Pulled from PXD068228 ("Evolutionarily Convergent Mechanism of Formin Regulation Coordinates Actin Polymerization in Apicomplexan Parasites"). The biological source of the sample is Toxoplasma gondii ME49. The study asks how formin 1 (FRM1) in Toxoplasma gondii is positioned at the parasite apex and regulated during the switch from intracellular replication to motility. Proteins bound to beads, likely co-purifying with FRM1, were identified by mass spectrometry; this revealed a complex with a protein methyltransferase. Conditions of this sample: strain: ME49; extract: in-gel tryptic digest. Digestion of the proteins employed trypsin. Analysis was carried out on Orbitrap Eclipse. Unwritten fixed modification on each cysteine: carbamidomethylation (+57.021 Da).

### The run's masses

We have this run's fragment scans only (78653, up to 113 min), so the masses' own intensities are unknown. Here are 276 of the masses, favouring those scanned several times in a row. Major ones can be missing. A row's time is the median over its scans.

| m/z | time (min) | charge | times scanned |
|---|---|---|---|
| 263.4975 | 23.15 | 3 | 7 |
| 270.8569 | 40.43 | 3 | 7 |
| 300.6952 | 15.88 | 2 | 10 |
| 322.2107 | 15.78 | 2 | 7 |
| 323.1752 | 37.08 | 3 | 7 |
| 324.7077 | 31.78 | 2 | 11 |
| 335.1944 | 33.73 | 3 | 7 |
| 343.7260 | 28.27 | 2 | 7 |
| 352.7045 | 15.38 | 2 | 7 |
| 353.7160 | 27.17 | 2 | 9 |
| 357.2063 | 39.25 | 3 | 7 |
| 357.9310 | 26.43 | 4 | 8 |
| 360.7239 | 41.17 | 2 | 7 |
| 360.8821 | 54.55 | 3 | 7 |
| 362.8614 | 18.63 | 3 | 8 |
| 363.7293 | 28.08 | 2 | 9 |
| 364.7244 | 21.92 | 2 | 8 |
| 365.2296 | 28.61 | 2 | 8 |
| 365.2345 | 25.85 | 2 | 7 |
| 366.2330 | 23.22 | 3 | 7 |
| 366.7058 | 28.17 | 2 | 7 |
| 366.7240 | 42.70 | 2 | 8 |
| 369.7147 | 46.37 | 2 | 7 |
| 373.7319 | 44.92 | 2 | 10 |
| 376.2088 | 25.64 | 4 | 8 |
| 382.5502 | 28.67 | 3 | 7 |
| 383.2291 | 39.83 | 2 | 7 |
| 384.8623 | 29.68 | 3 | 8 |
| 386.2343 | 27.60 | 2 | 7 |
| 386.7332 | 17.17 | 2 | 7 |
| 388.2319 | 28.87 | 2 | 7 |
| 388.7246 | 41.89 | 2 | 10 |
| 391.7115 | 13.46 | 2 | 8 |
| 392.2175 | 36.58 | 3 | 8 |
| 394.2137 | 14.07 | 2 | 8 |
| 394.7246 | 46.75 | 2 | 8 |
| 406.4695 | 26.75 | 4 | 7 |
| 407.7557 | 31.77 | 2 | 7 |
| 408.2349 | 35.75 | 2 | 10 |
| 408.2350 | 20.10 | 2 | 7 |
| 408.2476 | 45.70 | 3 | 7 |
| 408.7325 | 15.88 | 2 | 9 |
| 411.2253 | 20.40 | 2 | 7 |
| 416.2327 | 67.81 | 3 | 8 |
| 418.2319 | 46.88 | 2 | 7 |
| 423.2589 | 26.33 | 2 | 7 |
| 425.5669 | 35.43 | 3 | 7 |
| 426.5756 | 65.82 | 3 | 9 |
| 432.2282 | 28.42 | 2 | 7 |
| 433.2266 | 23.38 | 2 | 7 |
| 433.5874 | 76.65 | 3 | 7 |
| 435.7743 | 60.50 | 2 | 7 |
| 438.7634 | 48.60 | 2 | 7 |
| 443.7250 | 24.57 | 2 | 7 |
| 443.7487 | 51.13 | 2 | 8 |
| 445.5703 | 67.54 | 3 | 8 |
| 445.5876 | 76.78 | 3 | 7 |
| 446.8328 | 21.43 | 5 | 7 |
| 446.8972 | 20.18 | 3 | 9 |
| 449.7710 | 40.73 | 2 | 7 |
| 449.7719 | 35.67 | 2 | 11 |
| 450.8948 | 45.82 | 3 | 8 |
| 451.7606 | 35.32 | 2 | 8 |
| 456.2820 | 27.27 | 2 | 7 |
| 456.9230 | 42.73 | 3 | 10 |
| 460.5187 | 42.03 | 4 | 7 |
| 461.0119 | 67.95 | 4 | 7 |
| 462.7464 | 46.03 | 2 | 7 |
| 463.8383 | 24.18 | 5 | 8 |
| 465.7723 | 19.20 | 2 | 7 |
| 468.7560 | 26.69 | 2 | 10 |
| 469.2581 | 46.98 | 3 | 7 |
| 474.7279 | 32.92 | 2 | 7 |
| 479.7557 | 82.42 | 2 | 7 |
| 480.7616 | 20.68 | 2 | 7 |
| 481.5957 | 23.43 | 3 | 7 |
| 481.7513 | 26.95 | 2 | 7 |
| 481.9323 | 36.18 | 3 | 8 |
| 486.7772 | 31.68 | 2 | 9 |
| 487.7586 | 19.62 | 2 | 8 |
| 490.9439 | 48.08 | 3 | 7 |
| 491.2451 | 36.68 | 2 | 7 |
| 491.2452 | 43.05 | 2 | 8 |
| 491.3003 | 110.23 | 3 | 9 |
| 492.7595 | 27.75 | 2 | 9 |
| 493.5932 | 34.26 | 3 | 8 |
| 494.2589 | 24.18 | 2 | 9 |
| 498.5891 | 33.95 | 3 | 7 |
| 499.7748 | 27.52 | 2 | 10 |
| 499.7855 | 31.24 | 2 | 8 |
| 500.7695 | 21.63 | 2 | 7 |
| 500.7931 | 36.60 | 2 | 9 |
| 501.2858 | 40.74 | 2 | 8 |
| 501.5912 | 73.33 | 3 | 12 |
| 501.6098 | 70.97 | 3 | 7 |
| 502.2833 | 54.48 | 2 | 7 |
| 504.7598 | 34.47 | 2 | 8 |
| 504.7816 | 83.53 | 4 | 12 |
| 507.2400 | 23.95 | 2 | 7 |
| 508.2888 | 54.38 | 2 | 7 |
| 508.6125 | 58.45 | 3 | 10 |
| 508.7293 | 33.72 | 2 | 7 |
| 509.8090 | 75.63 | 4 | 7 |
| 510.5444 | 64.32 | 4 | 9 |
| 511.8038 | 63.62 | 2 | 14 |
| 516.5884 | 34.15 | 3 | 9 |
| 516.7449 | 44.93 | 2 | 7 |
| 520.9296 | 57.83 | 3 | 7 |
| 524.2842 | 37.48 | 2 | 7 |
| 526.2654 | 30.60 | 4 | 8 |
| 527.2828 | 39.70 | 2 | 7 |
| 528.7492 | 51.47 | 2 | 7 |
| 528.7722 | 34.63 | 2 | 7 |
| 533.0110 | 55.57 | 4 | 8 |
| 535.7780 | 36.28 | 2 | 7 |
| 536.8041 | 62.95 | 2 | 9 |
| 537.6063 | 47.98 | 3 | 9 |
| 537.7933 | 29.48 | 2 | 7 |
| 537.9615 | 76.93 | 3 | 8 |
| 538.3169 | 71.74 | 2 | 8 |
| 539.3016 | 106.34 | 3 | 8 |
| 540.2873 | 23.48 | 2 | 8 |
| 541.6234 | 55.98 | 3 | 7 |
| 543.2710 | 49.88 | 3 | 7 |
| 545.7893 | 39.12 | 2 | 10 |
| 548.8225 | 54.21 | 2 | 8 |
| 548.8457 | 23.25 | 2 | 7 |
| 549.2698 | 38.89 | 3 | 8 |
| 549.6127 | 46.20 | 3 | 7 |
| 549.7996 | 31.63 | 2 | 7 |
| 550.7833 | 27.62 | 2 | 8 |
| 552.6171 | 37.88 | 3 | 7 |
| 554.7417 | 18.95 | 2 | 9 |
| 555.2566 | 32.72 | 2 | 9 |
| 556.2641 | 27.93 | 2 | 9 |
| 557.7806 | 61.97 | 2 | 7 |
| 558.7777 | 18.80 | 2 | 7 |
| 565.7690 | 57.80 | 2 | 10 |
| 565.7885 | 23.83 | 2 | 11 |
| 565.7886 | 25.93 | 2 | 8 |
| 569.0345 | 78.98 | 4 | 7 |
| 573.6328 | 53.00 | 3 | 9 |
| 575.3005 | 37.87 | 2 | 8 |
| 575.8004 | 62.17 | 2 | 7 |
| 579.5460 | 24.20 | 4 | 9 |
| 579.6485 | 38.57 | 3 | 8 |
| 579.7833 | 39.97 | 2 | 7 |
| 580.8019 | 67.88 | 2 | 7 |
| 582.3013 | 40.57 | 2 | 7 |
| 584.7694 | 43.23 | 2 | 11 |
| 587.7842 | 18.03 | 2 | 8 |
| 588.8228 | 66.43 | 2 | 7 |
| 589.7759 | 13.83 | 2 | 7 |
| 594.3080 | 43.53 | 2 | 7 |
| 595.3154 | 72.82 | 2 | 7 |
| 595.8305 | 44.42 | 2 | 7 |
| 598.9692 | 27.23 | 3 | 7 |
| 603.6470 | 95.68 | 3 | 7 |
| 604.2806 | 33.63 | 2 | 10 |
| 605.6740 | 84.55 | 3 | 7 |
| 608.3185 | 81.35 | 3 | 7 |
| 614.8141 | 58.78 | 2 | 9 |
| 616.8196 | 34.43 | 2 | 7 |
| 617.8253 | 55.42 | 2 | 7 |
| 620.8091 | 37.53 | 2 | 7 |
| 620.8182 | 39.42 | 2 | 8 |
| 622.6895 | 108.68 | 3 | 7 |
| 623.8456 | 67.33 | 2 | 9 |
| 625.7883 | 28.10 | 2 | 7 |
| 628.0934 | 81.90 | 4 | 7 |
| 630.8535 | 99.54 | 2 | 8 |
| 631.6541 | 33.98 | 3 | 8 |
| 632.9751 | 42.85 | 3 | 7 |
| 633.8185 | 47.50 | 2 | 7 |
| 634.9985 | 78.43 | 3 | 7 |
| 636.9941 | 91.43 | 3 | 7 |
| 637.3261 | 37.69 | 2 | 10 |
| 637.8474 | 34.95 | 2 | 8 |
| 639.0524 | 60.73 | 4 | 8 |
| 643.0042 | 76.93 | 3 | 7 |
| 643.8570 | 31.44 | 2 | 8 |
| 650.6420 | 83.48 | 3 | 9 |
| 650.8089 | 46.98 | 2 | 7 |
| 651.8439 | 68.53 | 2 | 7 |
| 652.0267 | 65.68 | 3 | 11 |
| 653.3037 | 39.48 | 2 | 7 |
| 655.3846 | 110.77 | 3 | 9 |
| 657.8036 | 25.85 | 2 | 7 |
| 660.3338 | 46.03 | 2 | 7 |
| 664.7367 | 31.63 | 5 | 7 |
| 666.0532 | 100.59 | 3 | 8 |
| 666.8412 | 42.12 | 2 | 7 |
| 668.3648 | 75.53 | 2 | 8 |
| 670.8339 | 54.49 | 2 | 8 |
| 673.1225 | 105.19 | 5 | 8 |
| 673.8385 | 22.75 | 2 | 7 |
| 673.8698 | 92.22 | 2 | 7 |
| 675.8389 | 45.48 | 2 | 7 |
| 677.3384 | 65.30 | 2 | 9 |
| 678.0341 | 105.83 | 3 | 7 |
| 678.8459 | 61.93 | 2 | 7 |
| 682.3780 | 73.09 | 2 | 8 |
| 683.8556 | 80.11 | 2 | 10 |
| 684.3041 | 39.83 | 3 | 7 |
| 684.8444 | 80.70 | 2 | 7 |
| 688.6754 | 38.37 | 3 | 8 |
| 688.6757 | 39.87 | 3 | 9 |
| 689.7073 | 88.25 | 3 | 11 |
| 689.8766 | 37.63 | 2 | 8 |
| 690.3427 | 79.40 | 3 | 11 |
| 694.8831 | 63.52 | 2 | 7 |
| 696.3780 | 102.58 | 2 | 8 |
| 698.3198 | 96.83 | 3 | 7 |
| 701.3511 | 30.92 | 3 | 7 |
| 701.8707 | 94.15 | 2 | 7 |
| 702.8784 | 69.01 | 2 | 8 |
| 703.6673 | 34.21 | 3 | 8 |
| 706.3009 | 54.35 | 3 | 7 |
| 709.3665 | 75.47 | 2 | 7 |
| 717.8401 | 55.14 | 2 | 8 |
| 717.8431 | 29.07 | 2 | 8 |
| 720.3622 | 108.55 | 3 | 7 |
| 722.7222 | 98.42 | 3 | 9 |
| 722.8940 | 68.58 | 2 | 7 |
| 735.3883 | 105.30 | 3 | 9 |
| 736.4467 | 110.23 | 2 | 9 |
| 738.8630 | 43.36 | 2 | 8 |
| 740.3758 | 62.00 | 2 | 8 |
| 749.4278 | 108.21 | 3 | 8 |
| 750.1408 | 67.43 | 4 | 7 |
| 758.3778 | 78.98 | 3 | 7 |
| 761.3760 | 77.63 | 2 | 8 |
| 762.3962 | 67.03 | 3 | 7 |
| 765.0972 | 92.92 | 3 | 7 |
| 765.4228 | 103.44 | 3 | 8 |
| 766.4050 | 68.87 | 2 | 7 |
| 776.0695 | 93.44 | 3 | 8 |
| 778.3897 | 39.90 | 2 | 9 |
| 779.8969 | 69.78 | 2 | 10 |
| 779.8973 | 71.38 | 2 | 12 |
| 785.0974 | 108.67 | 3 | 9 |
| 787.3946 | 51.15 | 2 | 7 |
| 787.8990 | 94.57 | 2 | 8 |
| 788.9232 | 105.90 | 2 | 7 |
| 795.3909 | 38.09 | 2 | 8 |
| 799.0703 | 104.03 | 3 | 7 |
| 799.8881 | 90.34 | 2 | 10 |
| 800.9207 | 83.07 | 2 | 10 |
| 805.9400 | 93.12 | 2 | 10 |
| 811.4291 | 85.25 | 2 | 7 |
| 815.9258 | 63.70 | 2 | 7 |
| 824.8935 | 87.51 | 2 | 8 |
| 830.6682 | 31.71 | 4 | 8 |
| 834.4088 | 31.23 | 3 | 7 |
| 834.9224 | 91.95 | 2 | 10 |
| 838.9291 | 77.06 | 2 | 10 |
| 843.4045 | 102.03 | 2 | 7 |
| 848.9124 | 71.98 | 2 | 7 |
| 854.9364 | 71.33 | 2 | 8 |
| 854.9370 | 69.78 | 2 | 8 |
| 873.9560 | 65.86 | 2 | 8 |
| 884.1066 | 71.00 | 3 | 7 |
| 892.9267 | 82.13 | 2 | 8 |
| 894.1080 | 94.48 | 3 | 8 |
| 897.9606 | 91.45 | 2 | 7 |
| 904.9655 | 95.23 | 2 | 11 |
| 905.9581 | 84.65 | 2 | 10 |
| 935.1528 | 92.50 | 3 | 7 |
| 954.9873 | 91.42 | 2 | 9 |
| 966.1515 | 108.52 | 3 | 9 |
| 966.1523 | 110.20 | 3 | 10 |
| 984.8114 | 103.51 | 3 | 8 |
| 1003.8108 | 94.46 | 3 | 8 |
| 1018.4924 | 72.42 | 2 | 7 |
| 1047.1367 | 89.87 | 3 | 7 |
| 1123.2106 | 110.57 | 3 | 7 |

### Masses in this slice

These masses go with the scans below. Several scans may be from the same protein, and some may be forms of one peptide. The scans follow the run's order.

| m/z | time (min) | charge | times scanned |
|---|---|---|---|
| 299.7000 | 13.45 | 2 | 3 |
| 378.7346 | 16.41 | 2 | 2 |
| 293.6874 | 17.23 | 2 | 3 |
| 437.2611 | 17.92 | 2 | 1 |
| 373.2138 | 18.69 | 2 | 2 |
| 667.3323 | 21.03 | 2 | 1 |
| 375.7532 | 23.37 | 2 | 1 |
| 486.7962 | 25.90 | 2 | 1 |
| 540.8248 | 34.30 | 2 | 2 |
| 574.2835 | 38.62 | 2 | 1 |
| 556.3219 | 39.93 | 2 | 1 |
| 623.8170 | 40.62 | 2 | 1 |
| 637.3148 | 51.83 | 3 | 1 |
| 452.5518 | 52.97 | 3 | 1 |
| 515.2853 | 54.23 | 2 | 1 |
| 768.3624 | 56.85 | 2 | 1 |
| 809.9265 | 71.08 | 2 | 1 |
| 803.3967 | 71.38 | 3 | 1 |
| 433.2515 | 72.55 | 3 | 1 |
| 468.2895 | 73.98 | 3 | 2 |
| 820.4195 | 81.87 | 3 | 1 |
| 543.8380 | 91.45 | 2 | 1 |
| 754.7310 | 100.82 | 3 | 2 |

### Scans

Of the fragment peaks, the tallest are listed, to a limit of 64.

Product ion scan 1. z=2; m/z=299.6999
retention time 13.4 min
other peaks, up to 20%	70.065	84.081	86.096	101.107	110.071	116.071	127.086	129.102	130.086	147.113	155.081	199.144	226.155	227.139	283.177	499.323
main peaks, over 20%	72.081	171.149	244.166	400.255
Best match: no peptide assigned

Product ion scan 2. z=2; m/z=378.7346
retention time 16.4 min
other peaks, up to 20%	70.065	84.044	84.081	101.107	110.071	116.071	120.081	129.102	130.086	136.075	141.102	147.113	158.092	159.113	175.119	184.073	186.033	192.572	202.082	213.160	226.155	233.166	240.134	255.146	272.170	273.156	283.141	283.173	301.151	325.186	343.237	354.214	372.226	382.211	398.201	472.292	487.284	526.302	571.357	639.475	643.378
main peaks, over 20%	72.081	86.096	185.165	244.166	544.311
Best match: LVAQTPK, 40%
Explained peaks:
147.11 y1
244.17 y2
544.31 y5
643.38 y6
213.16 b2
129.10 y1-H2O
130.09 y1-NH3
226.16 y2-H2O
526.30 y5-H2O
185.17 a2
283.14 internal AQT-H2O
301.15 internal AQT
398.20 internal AQTP
70.07 Imm-P
72.08 Imm-V
84.04 Imm-Q-NH3
84.08 Imm-K-NH3
86.10 Imm-L/I
101.11 Imm-K

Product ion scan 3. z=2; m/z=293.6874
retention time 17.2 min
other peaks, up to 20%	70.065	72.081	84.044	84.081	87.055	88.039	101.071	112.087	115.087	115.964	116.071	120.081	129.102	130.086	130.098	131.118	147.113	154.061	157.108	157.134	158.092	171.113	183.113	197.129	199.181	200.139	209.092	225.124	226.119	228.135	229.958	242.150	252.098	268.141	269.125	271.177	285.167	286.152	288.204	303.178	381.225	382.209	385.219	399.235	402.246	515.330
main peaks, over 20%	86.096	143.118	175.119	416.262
Best match: unidentified

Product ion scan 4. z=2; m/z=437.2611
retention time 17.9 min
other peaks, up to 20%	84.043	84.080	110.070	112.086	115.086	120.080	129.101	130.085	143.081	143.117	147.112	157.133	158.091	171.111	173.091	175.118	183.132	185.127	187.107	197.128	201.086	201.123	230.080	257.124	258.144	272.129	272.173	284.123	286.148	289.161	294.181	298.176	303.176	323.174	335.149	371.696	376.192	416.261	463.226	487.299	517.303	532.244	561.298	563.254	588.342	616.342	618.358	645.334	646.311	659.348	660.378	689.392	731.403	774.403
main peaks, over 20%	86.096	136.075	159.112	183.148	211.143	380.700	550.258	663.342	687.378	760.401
Best match: LAATTAAVR, 80%
Explained peaks:
175.12 y1
416.26 y4
517.30 y5
618.36 y6
689.39 y7
185.13 b2
158.09 y1-NH3
157.13 a2
86.10 Imm-L/I
112.09 Imm-R-NH3
Probably mixed in: LPLSSSGGR (2+, m/z 437.24): b2 211.14, y3 289.16, y4 376.19, y5 463.23, y6 550.26, y7 663.34

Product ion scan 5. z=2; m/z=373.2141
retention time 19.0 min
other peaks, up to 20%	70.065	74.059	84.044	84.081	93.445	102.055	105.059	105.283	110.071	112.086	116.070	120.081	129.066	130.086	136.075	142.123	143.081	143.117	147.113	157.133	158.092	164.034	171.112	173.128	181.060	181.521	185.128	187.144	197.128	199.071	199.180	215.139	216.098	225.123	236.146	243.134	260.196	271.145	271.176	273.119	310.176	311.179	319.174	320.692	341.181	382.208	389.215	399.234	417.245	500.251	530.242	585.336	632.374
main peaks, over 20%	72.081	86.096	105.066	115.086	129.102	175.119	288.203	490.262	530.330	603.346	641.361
Best match: AALDSLR, 80%
Explained peaks:
175.12 y1
288.20 y2
490.26 y4
603.35 y5
143.08 b2
158.09 y1-NH3
271.18 y2-NH3
585.34 y5-H2O
115.09 a2
86.10 Imm-L/I
112.09 Imm-R-NH3

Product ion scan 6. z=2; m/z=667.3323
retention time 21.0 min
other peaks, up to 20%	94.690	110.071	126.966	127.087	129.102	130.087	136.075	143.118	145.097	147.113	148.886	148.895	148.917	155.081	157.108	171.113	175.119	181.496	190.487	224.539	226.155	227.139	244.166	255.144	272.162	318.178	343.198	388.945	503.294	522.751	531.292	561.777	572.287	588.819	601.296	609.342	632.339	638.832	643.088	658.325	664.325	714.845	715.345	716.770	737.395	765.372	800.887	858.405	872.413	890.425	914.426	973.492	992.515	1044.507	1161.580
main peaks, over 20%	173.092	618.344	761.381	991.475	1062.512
Best match: TAVATEEETQVR, 99%
Explained peaks:
175.12 y1
503.29 y4
632.34 y5
761.38 y6
890.43 y7
991.48 y8
1062.51 y9
1161.58 y10
173.09 b2
272.16 b3
343.20 b4
157.11 y1-H2O
872.41 y7-H2O
1044.51 y9-H2O
522.75 y9-H2O++
572.29 y10-H2O++
155.08 b2-H2O
145.10 a2
244.17 a3
658.33 precursor-H2O++
143.12 internal AV-CO
171.11 internal AV

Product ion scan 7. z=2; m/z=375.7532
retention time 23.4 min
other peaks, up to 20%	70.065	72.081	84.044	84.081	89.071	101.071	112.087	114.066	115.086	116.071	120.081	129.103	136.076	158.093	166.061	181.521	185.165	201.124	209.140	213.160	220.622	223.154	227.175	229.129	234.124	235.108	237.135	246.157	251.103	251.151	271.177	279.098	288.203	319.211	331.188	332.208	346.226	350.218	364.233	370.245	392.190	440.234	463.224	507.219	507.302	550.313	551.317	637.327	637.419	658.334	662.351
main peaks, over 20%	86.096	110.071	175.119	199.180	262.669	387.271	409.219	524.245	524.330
Best match: unidentified

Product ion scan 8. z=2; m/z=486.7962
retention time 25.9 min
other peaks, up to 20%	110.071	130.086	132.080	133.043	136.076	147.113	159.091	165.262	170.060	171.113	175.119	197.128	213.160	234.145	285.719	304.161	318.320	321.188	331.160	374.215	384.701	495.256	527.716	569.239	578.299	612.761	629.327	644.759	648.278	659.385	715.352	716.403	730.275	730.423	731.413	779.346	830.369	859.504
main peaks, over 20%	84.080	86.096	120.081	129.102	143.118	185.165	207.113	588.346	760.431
Best match: IVTATIAQR, 99%
Explained peaks:
175.12 y1
374.22 y3
588.35 y5
659.39 y6
760.43 y7
859.50 y8
213.16 b2
321.19 y6-H2O++
185.17 a2
86.10 Imm-L/I

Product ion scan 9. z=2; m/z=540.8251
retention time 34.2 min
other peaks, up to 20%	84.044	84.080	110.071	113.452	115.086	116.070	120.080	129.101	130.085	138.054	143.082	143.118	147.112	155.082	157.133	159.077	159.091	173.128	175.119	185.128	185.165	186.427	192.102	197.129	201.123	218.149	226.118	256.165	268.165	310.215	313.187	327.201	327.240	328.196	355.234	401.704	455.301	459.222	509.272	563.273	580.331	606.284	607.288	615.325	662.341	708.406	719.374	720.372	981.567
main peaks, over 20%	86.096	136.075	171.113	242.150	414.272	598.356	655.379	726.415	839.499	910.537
Best match: VAALAGPSPVAK, 99%
Explained peaks:
147.11 y1
218.15 y2
414.27 y4
598.36 y6
655.38 y7
328.20 y7++
726.42 y8
839.50 y9
910.54 y10
981.57 y11
171.11 b2
242.15 b3
355.23 b4
129.10 y1-H2O
130.09 y1-NH3
201.12 y2-NH3
708.41 y8-H2O
143.12 a2
327.24 a4
115.09 internal AA-CO
143.08 internal AA
155.08 internal GP
157.13 internal AL-CO
185.13 internal AL
197.13 internal PV
226.12 internal AGP
256.17 internal AAL
268.17 internal PVA
313.19 internal ALAG
327.20 internal AALA
84.08 Imm-K-NH3
86.10 Imm-L/I

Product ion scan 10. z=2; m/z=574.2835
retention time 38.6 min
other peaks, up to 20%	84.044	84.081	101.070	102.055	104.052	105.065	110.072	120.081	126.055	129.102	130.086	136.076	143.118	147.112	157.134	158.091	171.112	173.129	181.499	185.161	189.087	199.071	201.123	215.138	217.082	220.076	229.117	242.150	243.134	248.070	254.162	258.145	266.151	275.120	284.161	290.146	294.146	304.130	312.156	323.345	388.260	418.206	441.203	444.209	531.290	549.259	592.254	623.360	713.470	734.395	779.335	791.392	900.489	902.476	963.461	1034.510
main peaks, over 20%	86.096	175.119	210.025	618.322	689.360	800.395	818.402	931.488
Best match: ESLEASLQDR, 99%
Explained peaks:
175.12 y1
290.15 y2
418.21 y3
531.29 y4
618.32 y5
689.36 y6
818.40 y7
931.49 y8
217.08 b2
158.09 y1-NH3
800.40 y7-H2O
199.07 b2-H2O
312.16 b3-H2O
441.20 b4-H2O
102.06 a1
189.09 a2
173.13 internal SL-CO
201.12 internal SL
215.14 internal LE-CO
242.15 internal LQ
243.13 internal LE
444.21 internal SLQD
84.04 Imm-E-H2O
86.10 Imm-L/I
101.07 Imm-Q

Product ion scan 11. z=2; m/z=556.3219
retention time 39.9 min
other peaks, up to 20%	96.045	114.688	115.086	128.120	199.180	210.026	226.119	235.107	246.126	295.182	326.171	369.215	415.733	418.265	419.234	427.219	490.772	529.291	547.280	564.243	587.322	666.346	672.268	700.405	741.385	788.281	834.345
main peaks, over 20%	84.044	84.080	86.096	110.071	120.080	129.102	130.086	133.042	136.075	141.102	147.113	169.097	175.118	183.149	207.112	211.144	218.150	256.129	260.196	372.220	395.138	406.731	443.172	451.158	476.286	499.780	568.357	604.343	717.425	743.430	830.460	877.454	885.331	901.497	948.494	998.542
Best match: LPASPEVTVAK, 99%
Explained peaks:
147.11 y1
218.15 y2
418.27 y4
743.43 y7
372.22 y7++
830.46 y8
415.73 y8++
901.50 y9
998.54 y10
499.78 y10++
211.14 b2
369.22 b4
129.10 y1-H2O
130.09 y1-NH3
406.73 y8-H2O++
490.77 y10-H2O++
183.15 a2
141.10 internal PA-CO
169.10 internal PA
256.13 internal PAS
326.17 internal PEV
427.22 internal PEVT
84.04 Imm-E-H2O
84.08 Imm-K-NH3
86.10 Imm-L/I

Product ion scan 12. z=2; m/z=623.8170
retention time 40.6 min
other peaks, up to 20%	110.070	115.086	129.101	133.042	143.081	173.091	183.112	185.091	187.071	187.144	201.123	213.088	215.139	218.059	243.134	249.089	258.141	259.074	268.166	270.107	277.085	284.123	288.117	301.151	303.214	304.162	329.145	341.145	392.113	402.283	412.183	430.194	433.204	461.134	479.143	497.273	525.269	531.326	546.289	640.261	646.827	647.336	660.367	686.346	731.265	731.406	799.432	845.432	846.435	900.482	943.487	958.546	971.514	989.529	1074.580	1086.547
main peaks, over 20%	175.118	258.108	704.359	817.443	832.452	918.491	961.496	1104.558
Best match: AADATIGTLEER, 99%
Explained peaks:
175.12 y1
304.16 y2
433.20 y3
546.29 y4
647.34 y5
704.36 y6
817.44 y7
918.49 y8
989.53 y9
1104.56 y10
143.08 b2
258.11 b3
329.15 b4
430.19 b5
686.35 y6-H2O
799.43 y7-H2O
900.48 y8-H2O
971.51 y9-H2O
1086.55 y10-H2O
412.18 b5-H2O
525.27 b6-H2O
115.09 a2
301.15 a4
173.09 internal AT
187.07 internal AD
187.14 internal TI-CO
215.14 internal TI
243.13 internal LE
270.11 internal DAT-H2O
288.12 internal DAT

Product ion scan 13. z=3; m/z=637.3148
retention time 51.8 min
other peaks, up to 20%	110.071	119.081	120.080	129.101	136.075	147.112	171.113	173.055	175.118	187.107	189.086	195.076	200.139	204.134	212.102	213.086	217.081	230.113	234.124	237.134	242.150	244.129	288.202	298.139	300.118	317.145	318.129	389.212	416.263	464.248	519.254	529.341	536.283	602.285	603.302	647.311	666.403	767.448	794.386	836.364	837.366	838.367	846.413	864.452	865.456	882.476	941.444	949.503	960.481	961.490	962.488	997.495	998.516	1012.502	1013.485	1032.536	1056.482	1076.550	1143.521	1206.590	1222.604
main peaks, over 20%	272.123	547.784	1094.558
Best match: DGVVSETQPDDTHIQLR, 99%
Explained peaks:
175.12 y1
288.20 y2
416.26 y3
529.34 y4
666.40 y5
767.45 y6
882.48 y7
997.50 y8
1094.56 y9
547.78 y9++
1222.60 y10
173.06 b2
272.12 b3
864.45 y7-H2O
865.46 y7-NH3
1076.55 y9-H2O
603.30 y10-NH3++
244.13 a3
187.11 internal VS
189.09 internal SE-CO
212.10 internal TQ-H2O
213.09 internal PD
217.08 internal SE
230.11 internal TQ
242.15 internal IQ
300.12 internal SET-H2O
318.13 internal SET
110.07 Imm-H

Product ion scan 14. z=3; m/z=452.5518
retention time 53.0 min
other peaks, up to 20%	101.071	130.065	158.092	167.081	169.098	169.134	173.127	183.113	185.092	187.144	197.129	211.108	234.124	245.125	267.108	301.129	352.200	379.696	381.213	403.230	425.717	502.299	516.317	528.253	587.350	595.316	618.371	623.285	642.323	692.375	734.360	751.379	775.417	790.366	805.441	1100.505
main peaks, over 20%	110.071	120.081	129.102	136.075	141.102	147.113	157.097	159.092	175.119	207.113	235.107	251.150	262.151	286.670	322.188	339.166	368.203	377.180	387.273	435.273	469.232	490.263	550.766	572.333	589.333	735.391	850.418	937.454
Best match: SPAYSDYHLFR, 99%
Explained peaks:
175.12 y1
322.19 y2
435.27 y3
572.33 y4
286.67 y4++
735.39 y5
368.20 y5++
850.42 y6
425.72 y6++
937.45 y7
469.23 y7++
1100.51 y8
550.77 y8++
185.09 b2
158.09 y1-NH3
167.08 b2-H2O
157.10 a2
141.10 internal PA-CO
169.10 internal PA
207.11 internal AY-CO
235.11 internal AY
251.15 internal HL
301.13 internal YH
110.07 Imm-H
120.08 Imm-F
136.08 Imm-Y

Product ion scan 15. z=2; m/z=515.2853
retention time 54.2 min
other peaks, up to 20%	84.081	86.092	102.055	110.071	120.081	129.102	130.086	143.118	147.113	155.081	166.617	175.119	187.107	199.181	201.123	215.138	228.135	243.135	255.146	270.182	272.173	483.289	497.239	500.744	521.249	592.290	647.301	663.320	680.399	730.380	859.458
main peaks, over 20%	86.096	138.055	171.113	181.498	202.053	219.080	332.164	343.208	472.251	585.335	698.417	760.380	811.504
Best match: VAVLELDDR, 95%
Explained peaks:
175.12 y1
647.30 y5
760.38 y6
859.46 y7
171.11 b2
270.18 b3
143.12 a2
86.10 Imm-L/I
102.06 Imm-E

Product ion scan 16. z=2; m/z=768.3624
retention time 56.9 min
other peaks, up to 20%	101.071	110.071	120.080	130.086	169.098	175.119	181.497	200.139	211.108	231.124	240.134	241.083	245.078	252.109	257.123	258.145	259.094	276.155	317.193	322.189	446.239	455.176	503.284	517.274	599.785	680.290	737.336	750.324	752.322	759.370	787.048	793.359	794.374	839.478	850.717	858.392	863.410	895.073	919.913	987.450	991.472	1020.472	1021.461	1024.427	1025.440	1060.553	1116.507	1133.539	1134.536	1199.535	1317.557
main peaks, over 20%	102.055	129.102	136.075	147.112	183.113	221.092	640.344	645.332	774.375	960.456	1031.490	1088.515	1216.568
Best match: YGVQGAWEQAEAAR, 99%
Explained peaks:
175.12 y1
317.19 y3
446.24 y4
517.27 y5
645.33 y6
774.38 y7
960.46 y8
1031.49 y9
1088.52 y10
1216.57 y11
221.09 b2
1199.54 y11-NH3
599.79 y11-H2O++
257.12 internal QGA
101.07 Imm-Q
102.06 Imm-E
136.08 Imm-Y

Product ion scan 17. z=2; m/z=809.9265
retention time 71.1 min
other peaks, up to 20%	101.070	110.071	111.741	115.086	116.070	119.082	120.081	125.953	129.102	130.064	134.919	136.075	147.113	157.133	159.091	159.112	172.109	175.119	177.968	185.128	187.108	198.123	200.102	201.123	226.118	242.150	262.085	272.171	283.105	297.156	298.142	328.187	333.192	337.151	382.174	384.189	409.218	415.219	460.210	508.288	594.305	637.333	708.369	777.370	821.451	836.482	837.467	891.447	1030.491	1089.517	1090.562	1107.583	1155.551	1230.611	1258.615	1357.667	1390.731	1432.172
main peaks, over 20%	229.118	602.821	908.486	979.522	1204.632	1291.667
Best match: VEVSPQASLAEVYAR, 99%
Explained peaks:
175.12 y1
409.22 y3
508.29 y4
637.33 y5
708.37 y6
821.45 y7
908.49 y8
979.52 y9
1107.58 y10
1204.63 y11
602.82 y11++
1291.67 y12
1390.73 y13
229.12 b2
328.19 b3
415.22 b4
891.45 y8-NH3
1090.56 y10-NH3
594.31 y11-NH3++
201.12 a2
157.13 internal LA-CO
159.11 internal VS-CO
172.11 internal QA-CO
185.13 internal LA
187.11 internal VS
198.12 internal PQ-CO
200.10 internal QA
226.12 internal PQ
297.16 internal PQA
384.19 internal SPQA
101.07 Imm-Q
136.08 Imm-Y

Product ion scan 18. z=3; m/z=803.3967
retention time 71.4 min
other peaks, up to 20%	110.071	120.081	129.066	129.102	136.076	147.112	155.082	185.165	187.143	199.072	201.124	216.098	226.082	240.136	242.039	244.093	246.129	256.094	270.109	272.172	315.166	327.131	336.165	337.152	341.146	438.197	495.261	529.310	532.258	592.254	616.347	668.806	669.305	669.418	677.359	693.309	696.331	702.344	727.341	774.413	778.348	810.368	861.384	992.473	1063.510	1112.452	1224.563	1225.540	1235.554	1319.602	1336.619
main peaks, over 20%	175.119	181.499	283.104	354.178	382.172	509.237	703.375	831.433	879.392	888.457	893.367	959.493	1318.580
Best match: APGDPAPGDTLAGDTLAGGASSPSGLR, 99%
Explained peaks:
175.12 y1
529.31 y5
616.35 y6
703.38 y7
774.41 y8
831.43 y9
888.46 y10
959.49 y11
341.15 b4
438.20 b5
509.24 b6
778.35 b9
879.39 b10
992.47 b11
1063.51 b12
1235.55 b14
1336.62 b15
861.38 b10-H2O
1318.58 b15-H2O
129.07 internal AG
155.08 internal PG
216.10 internal GAS
244.09 internal AGD
270.11 internal PGD

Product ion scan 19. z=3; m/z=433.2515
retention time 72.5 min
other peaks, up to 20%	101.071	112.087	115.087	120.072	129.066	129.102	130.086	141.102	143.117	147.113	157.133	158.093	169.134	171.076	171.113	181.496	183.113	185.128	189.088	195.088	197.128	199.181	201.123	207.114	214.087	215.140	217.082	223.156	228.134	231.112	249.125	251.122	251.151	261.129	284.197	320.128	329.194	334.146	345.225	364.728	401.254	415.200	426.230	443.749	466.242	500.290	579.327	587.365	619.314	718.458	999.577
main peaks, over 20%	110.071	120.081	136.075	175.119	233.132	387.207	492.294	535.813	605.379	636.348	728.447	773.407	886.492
Best match: GAVALLHGLGSFR, 99%
Explained peaks:
175.12 y1
466.24 y4
579.33 y5
636.35 y6
773.41 y7
387.21 y7++
886.49 y8
443.75 y8++
999.58 y9
500.29 y9++
535.81 y10++
129.07 b2
228.13 b3
158.09 y1-NH3
101.07 a2
143.12 internal AV-CO
157.13 internal AL-CO
171.11 internal AV
185.13 internal AL
195.09 internal HG
223.16 internal LH-CO
251.15 internal LH
284.20 internal VAL
110.07 Imm-H
112.09 Imm-R-NH3
120.08 Imm-F

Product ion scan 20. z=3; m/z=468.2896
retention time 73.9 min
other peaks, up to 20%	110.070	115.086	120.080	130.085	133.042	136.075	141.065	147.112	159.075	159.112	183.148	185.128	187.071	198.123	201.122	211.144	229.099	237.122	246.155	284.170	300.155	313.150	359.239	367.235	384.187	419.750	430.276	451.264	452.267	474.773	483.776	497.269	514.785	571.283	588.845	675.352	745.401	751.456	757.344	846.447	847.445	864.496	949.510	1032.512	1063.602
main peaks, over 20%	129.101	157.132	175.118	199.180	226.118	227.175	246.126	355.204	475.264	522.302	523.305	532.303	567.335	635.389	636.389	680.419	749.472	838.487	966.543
Best match: ILLPQSALHALAR, 99%
Explained peaks:
175.12 y1
246.16 y2
359.24 y3
430.28 y4
567.34 y5
284.17 y5++
680.42 y6
751.46 y7
838.49 y8
419.75 y8++
966.54 y9
483.78 y9++
1063.60 y10
532.30 y10++
355.20 y10+++
588.85 y11++
227.18 b2
949.51 y9-NH3
474.77 y9-H2O++
475.26 y9-NH3++
199.18 a2
141.07 internal SA-H2O
157.13 internal AL-CO
159.08 internal SA
183.15 internal LP-CO
185.13 internal AL
198.12 internal PQ-CO
211.14 internal LP
226.12 internal PQ
313.15 internal PQS
384.19 internal PQSA
497.27 internal PQSAL
110.07 Imm-H

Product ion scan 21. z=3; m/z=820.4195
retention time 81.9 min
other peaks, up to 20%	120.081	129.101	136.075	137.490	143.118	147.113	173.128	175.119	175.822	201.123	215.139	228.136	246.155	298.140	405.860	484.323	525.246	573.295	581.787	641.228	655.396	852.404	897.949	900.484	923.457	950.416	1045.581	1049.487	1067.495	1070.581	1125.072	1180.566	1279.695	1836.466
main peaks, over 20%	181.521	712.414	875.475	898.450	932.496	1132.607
Best match: VGATHAGGGGSAGSLFSLGYGGNPLVR, 90%
Explained peaks:
175.12 y1
484.32 y4
655.40 y6
712.41 y7
875.48 y8
932.50 y9
1045.58 y10
1132.61 y11
1279.70 y12
228.14 b3
852.40 b11
1067.50 b14
1180.57 b15
1049.49 b14-H2O
525.25 b14-H2O++
581.79 b15-H2O++
129.10 a2
173.13 internal SL-CO
201.12 internal SL
120.08 Imm-F
136.08 Imm-Y

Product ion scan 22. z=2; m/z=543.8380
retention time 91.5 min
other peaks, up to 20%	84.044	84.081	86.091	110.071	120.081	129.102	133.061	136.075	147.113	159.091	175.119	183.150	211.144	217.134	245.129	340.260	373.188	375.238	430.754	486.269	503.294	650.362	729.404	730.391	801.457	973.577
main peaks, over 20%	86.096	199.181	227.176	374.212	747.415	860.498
Best match: LLLPFGALSR, 99%
Explained peaks:
175.12 y1
375.24 y3
503.29 y5
650.36 y6
747.42 y7
374.21 y7++
860.50 y8
430.75 y8++
973.58 y9
227.18 b2
340.26 b3
486.27 y5-NH3
729.40 y7-H2O
730.39 y7-NH3
199.18 a2
183.15 internal LP-CO
211.14 internal LP
217.13 internal PF-CO
245.13 internal PF
373.19 internal PFGA
86.10 Imm-L/I
120.08 Imm-F

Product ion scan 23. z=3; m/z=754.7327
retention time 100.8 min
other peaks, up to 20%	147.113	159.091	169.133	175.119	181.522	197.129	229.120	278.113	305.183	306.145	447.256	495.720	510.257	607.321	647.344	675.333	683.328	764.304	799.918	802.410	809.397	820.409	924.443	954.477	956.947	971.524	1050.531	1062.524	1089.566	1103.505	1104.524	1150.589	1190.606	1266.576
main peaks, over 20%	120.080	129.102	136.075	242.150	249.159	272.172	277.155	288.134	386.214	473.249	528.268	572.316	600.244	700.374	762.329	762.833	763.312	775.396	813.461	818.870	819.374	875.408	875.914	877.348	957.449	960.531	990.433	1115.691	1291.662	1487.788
Best match: GTFVELQPVTTEFLQVSNPR, 99%
Explained peaks:
175.12 y1
272.17 y2
386.21 y3
473.25 y4
572.32 y5
700.37 y6
813.46 y7
960.53 y8
1089.57 y9
1190.61 y10
1291.66 y11
1487.79 y13
306.15 b3
647.34 b6
775.40 b7
971.52 b9
799.92 y14-NH3++
288.13 b3-H2O
954.48 b9-NH3
169.13 internal PV-CO
197.13 internal PV
229.12 internal VE
242.15 internal LQ
528.27 internal PVTTE
675.33 internal PVTTEF
120.08 Imm-F
Probably mixed in: HFEDAYNLLYILCGEDHDYTVAAGTK (4+, m/z 754.60): y1 147.11, y3 305.18, y5 447.26, b5 600.24, b7 877.35, b8 990.43, y10 1062.52, b10 1266.58

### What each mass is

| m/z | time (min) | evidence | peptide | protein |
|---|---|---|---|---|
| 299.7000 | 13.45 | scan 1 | unknown | - |
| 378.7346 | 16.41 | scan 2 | LVAQTPK (only a guess) | NPL4 family protein (A0A125YWP5), if the peptide is right |
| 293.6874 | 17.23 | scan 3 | unknown | - |
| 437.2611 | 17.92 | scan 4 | LAATTAAVR (uncertain) | Uncharacterized protein (S8GT82), if the peptide is right |
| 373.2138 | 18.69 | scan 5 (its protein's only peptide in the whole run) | AALDSLR (uncertain) | MCM2/3/5 family protein (S8G9K0), if the peptide is right (rests on one peptide) |
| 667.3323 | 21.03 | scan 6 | TAVATEEETQVR | AP2XII8 |
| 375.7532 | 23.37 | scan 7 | unknown | - |
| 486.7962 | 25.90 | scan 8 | IVTATIAQR | TLD protein (S8G4L8) |
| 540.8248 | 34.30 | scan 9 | VAALAGPSPVAK | NPL4 family protein (A0A125YWP5) |
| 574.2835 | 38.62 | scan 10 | ESLEASLQDR | Uncharacterized protein (S8GT82) |
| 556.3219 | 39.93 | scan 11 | LPASPEVTVAK | NPL4 family protein (A0A125YWP5) |
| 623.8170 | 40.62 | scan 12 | AADATIGTLEER | Uncharacterized protein (S8GT82) |
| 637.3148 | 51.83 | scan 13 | DGVVSETQPDDTHIQLR | NPL4 family protein (A0A125YWP5) |
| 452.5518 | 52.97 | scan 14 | SPAYSDYHLFR | TLD protein (S8G4L8) |
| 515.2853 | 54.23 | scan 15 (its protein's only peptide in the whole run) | VAVLELDDR | RAVE complex protein Rav1 C-terminal domain-containing protein (S8F051) (rests on one peptide) |
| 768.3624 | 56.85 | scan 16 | YGVQGAWEQAEAAR | AP2XII8 |
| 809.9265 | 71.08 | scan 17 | VEVSPQASLAEVYAR | NPL4 family protein (A0A125YWP5) |
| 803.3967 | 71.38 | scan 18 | APGDPAPGDTLAGDTLAGGASSPSGLR | TLD protein (S8G4L8) |
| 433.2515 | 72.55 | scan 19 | GAVALLHGLGSFR | TLD protein (S8G4L8) |
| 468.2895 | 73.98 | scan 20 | ILLPQSALHALAR | UFD1CY |
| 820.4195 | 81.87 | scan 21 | VGATHAGGGGSAGSLFSLGYGGNPLVR | TLD protein (S8G4L8) |
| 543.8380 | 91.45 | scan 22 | LLLPFGALSR | AP2XII8 |
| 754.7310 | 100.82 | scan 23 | GTFVELQPVTTEFLQVSNPR | UFD1CY |

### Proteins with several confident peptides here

- Scans 6, 16 and 22: 3 peptides of AP2 domain transcription factor AP2XII-8 (AP2XII8, S8ESC0). These scans cover residues 139-152, 563-572 and 1557-1568 of its 1679 residues.
- Scans 8, 14, 18, 19 and 21: 5 peptides of TLD protein (TGME49_237280, S8G4L8). These scans cover residues 450-476, 535-561, 813-825, 1073-1083 and 1876-1884 of its 2190 residues.
- Scans 9, 11, 13 and 17: 4 peptides of NPL4 family protein (TGME49_271440, A0A125YWP5). These scans cover residues 18-32, 56-66, 357-373 and 441-452 of its 502 residues. Scan 2 may belong here too.
- Scans 10 and 12: 2 peptides of Uncharacterized protein (TGME49_253810, S8GT82). These scans cover residues 74-83 and 924-935 of its 1306 residues. Scan 4 may belong here too.
- Scans 20 and 23: 2 peptides of Ubiquitin fusion degradation protein UFD1CY (UFD1CY, A0A125YHC6). These scans cover residues 46-58 and 120-139 of its 335 residues.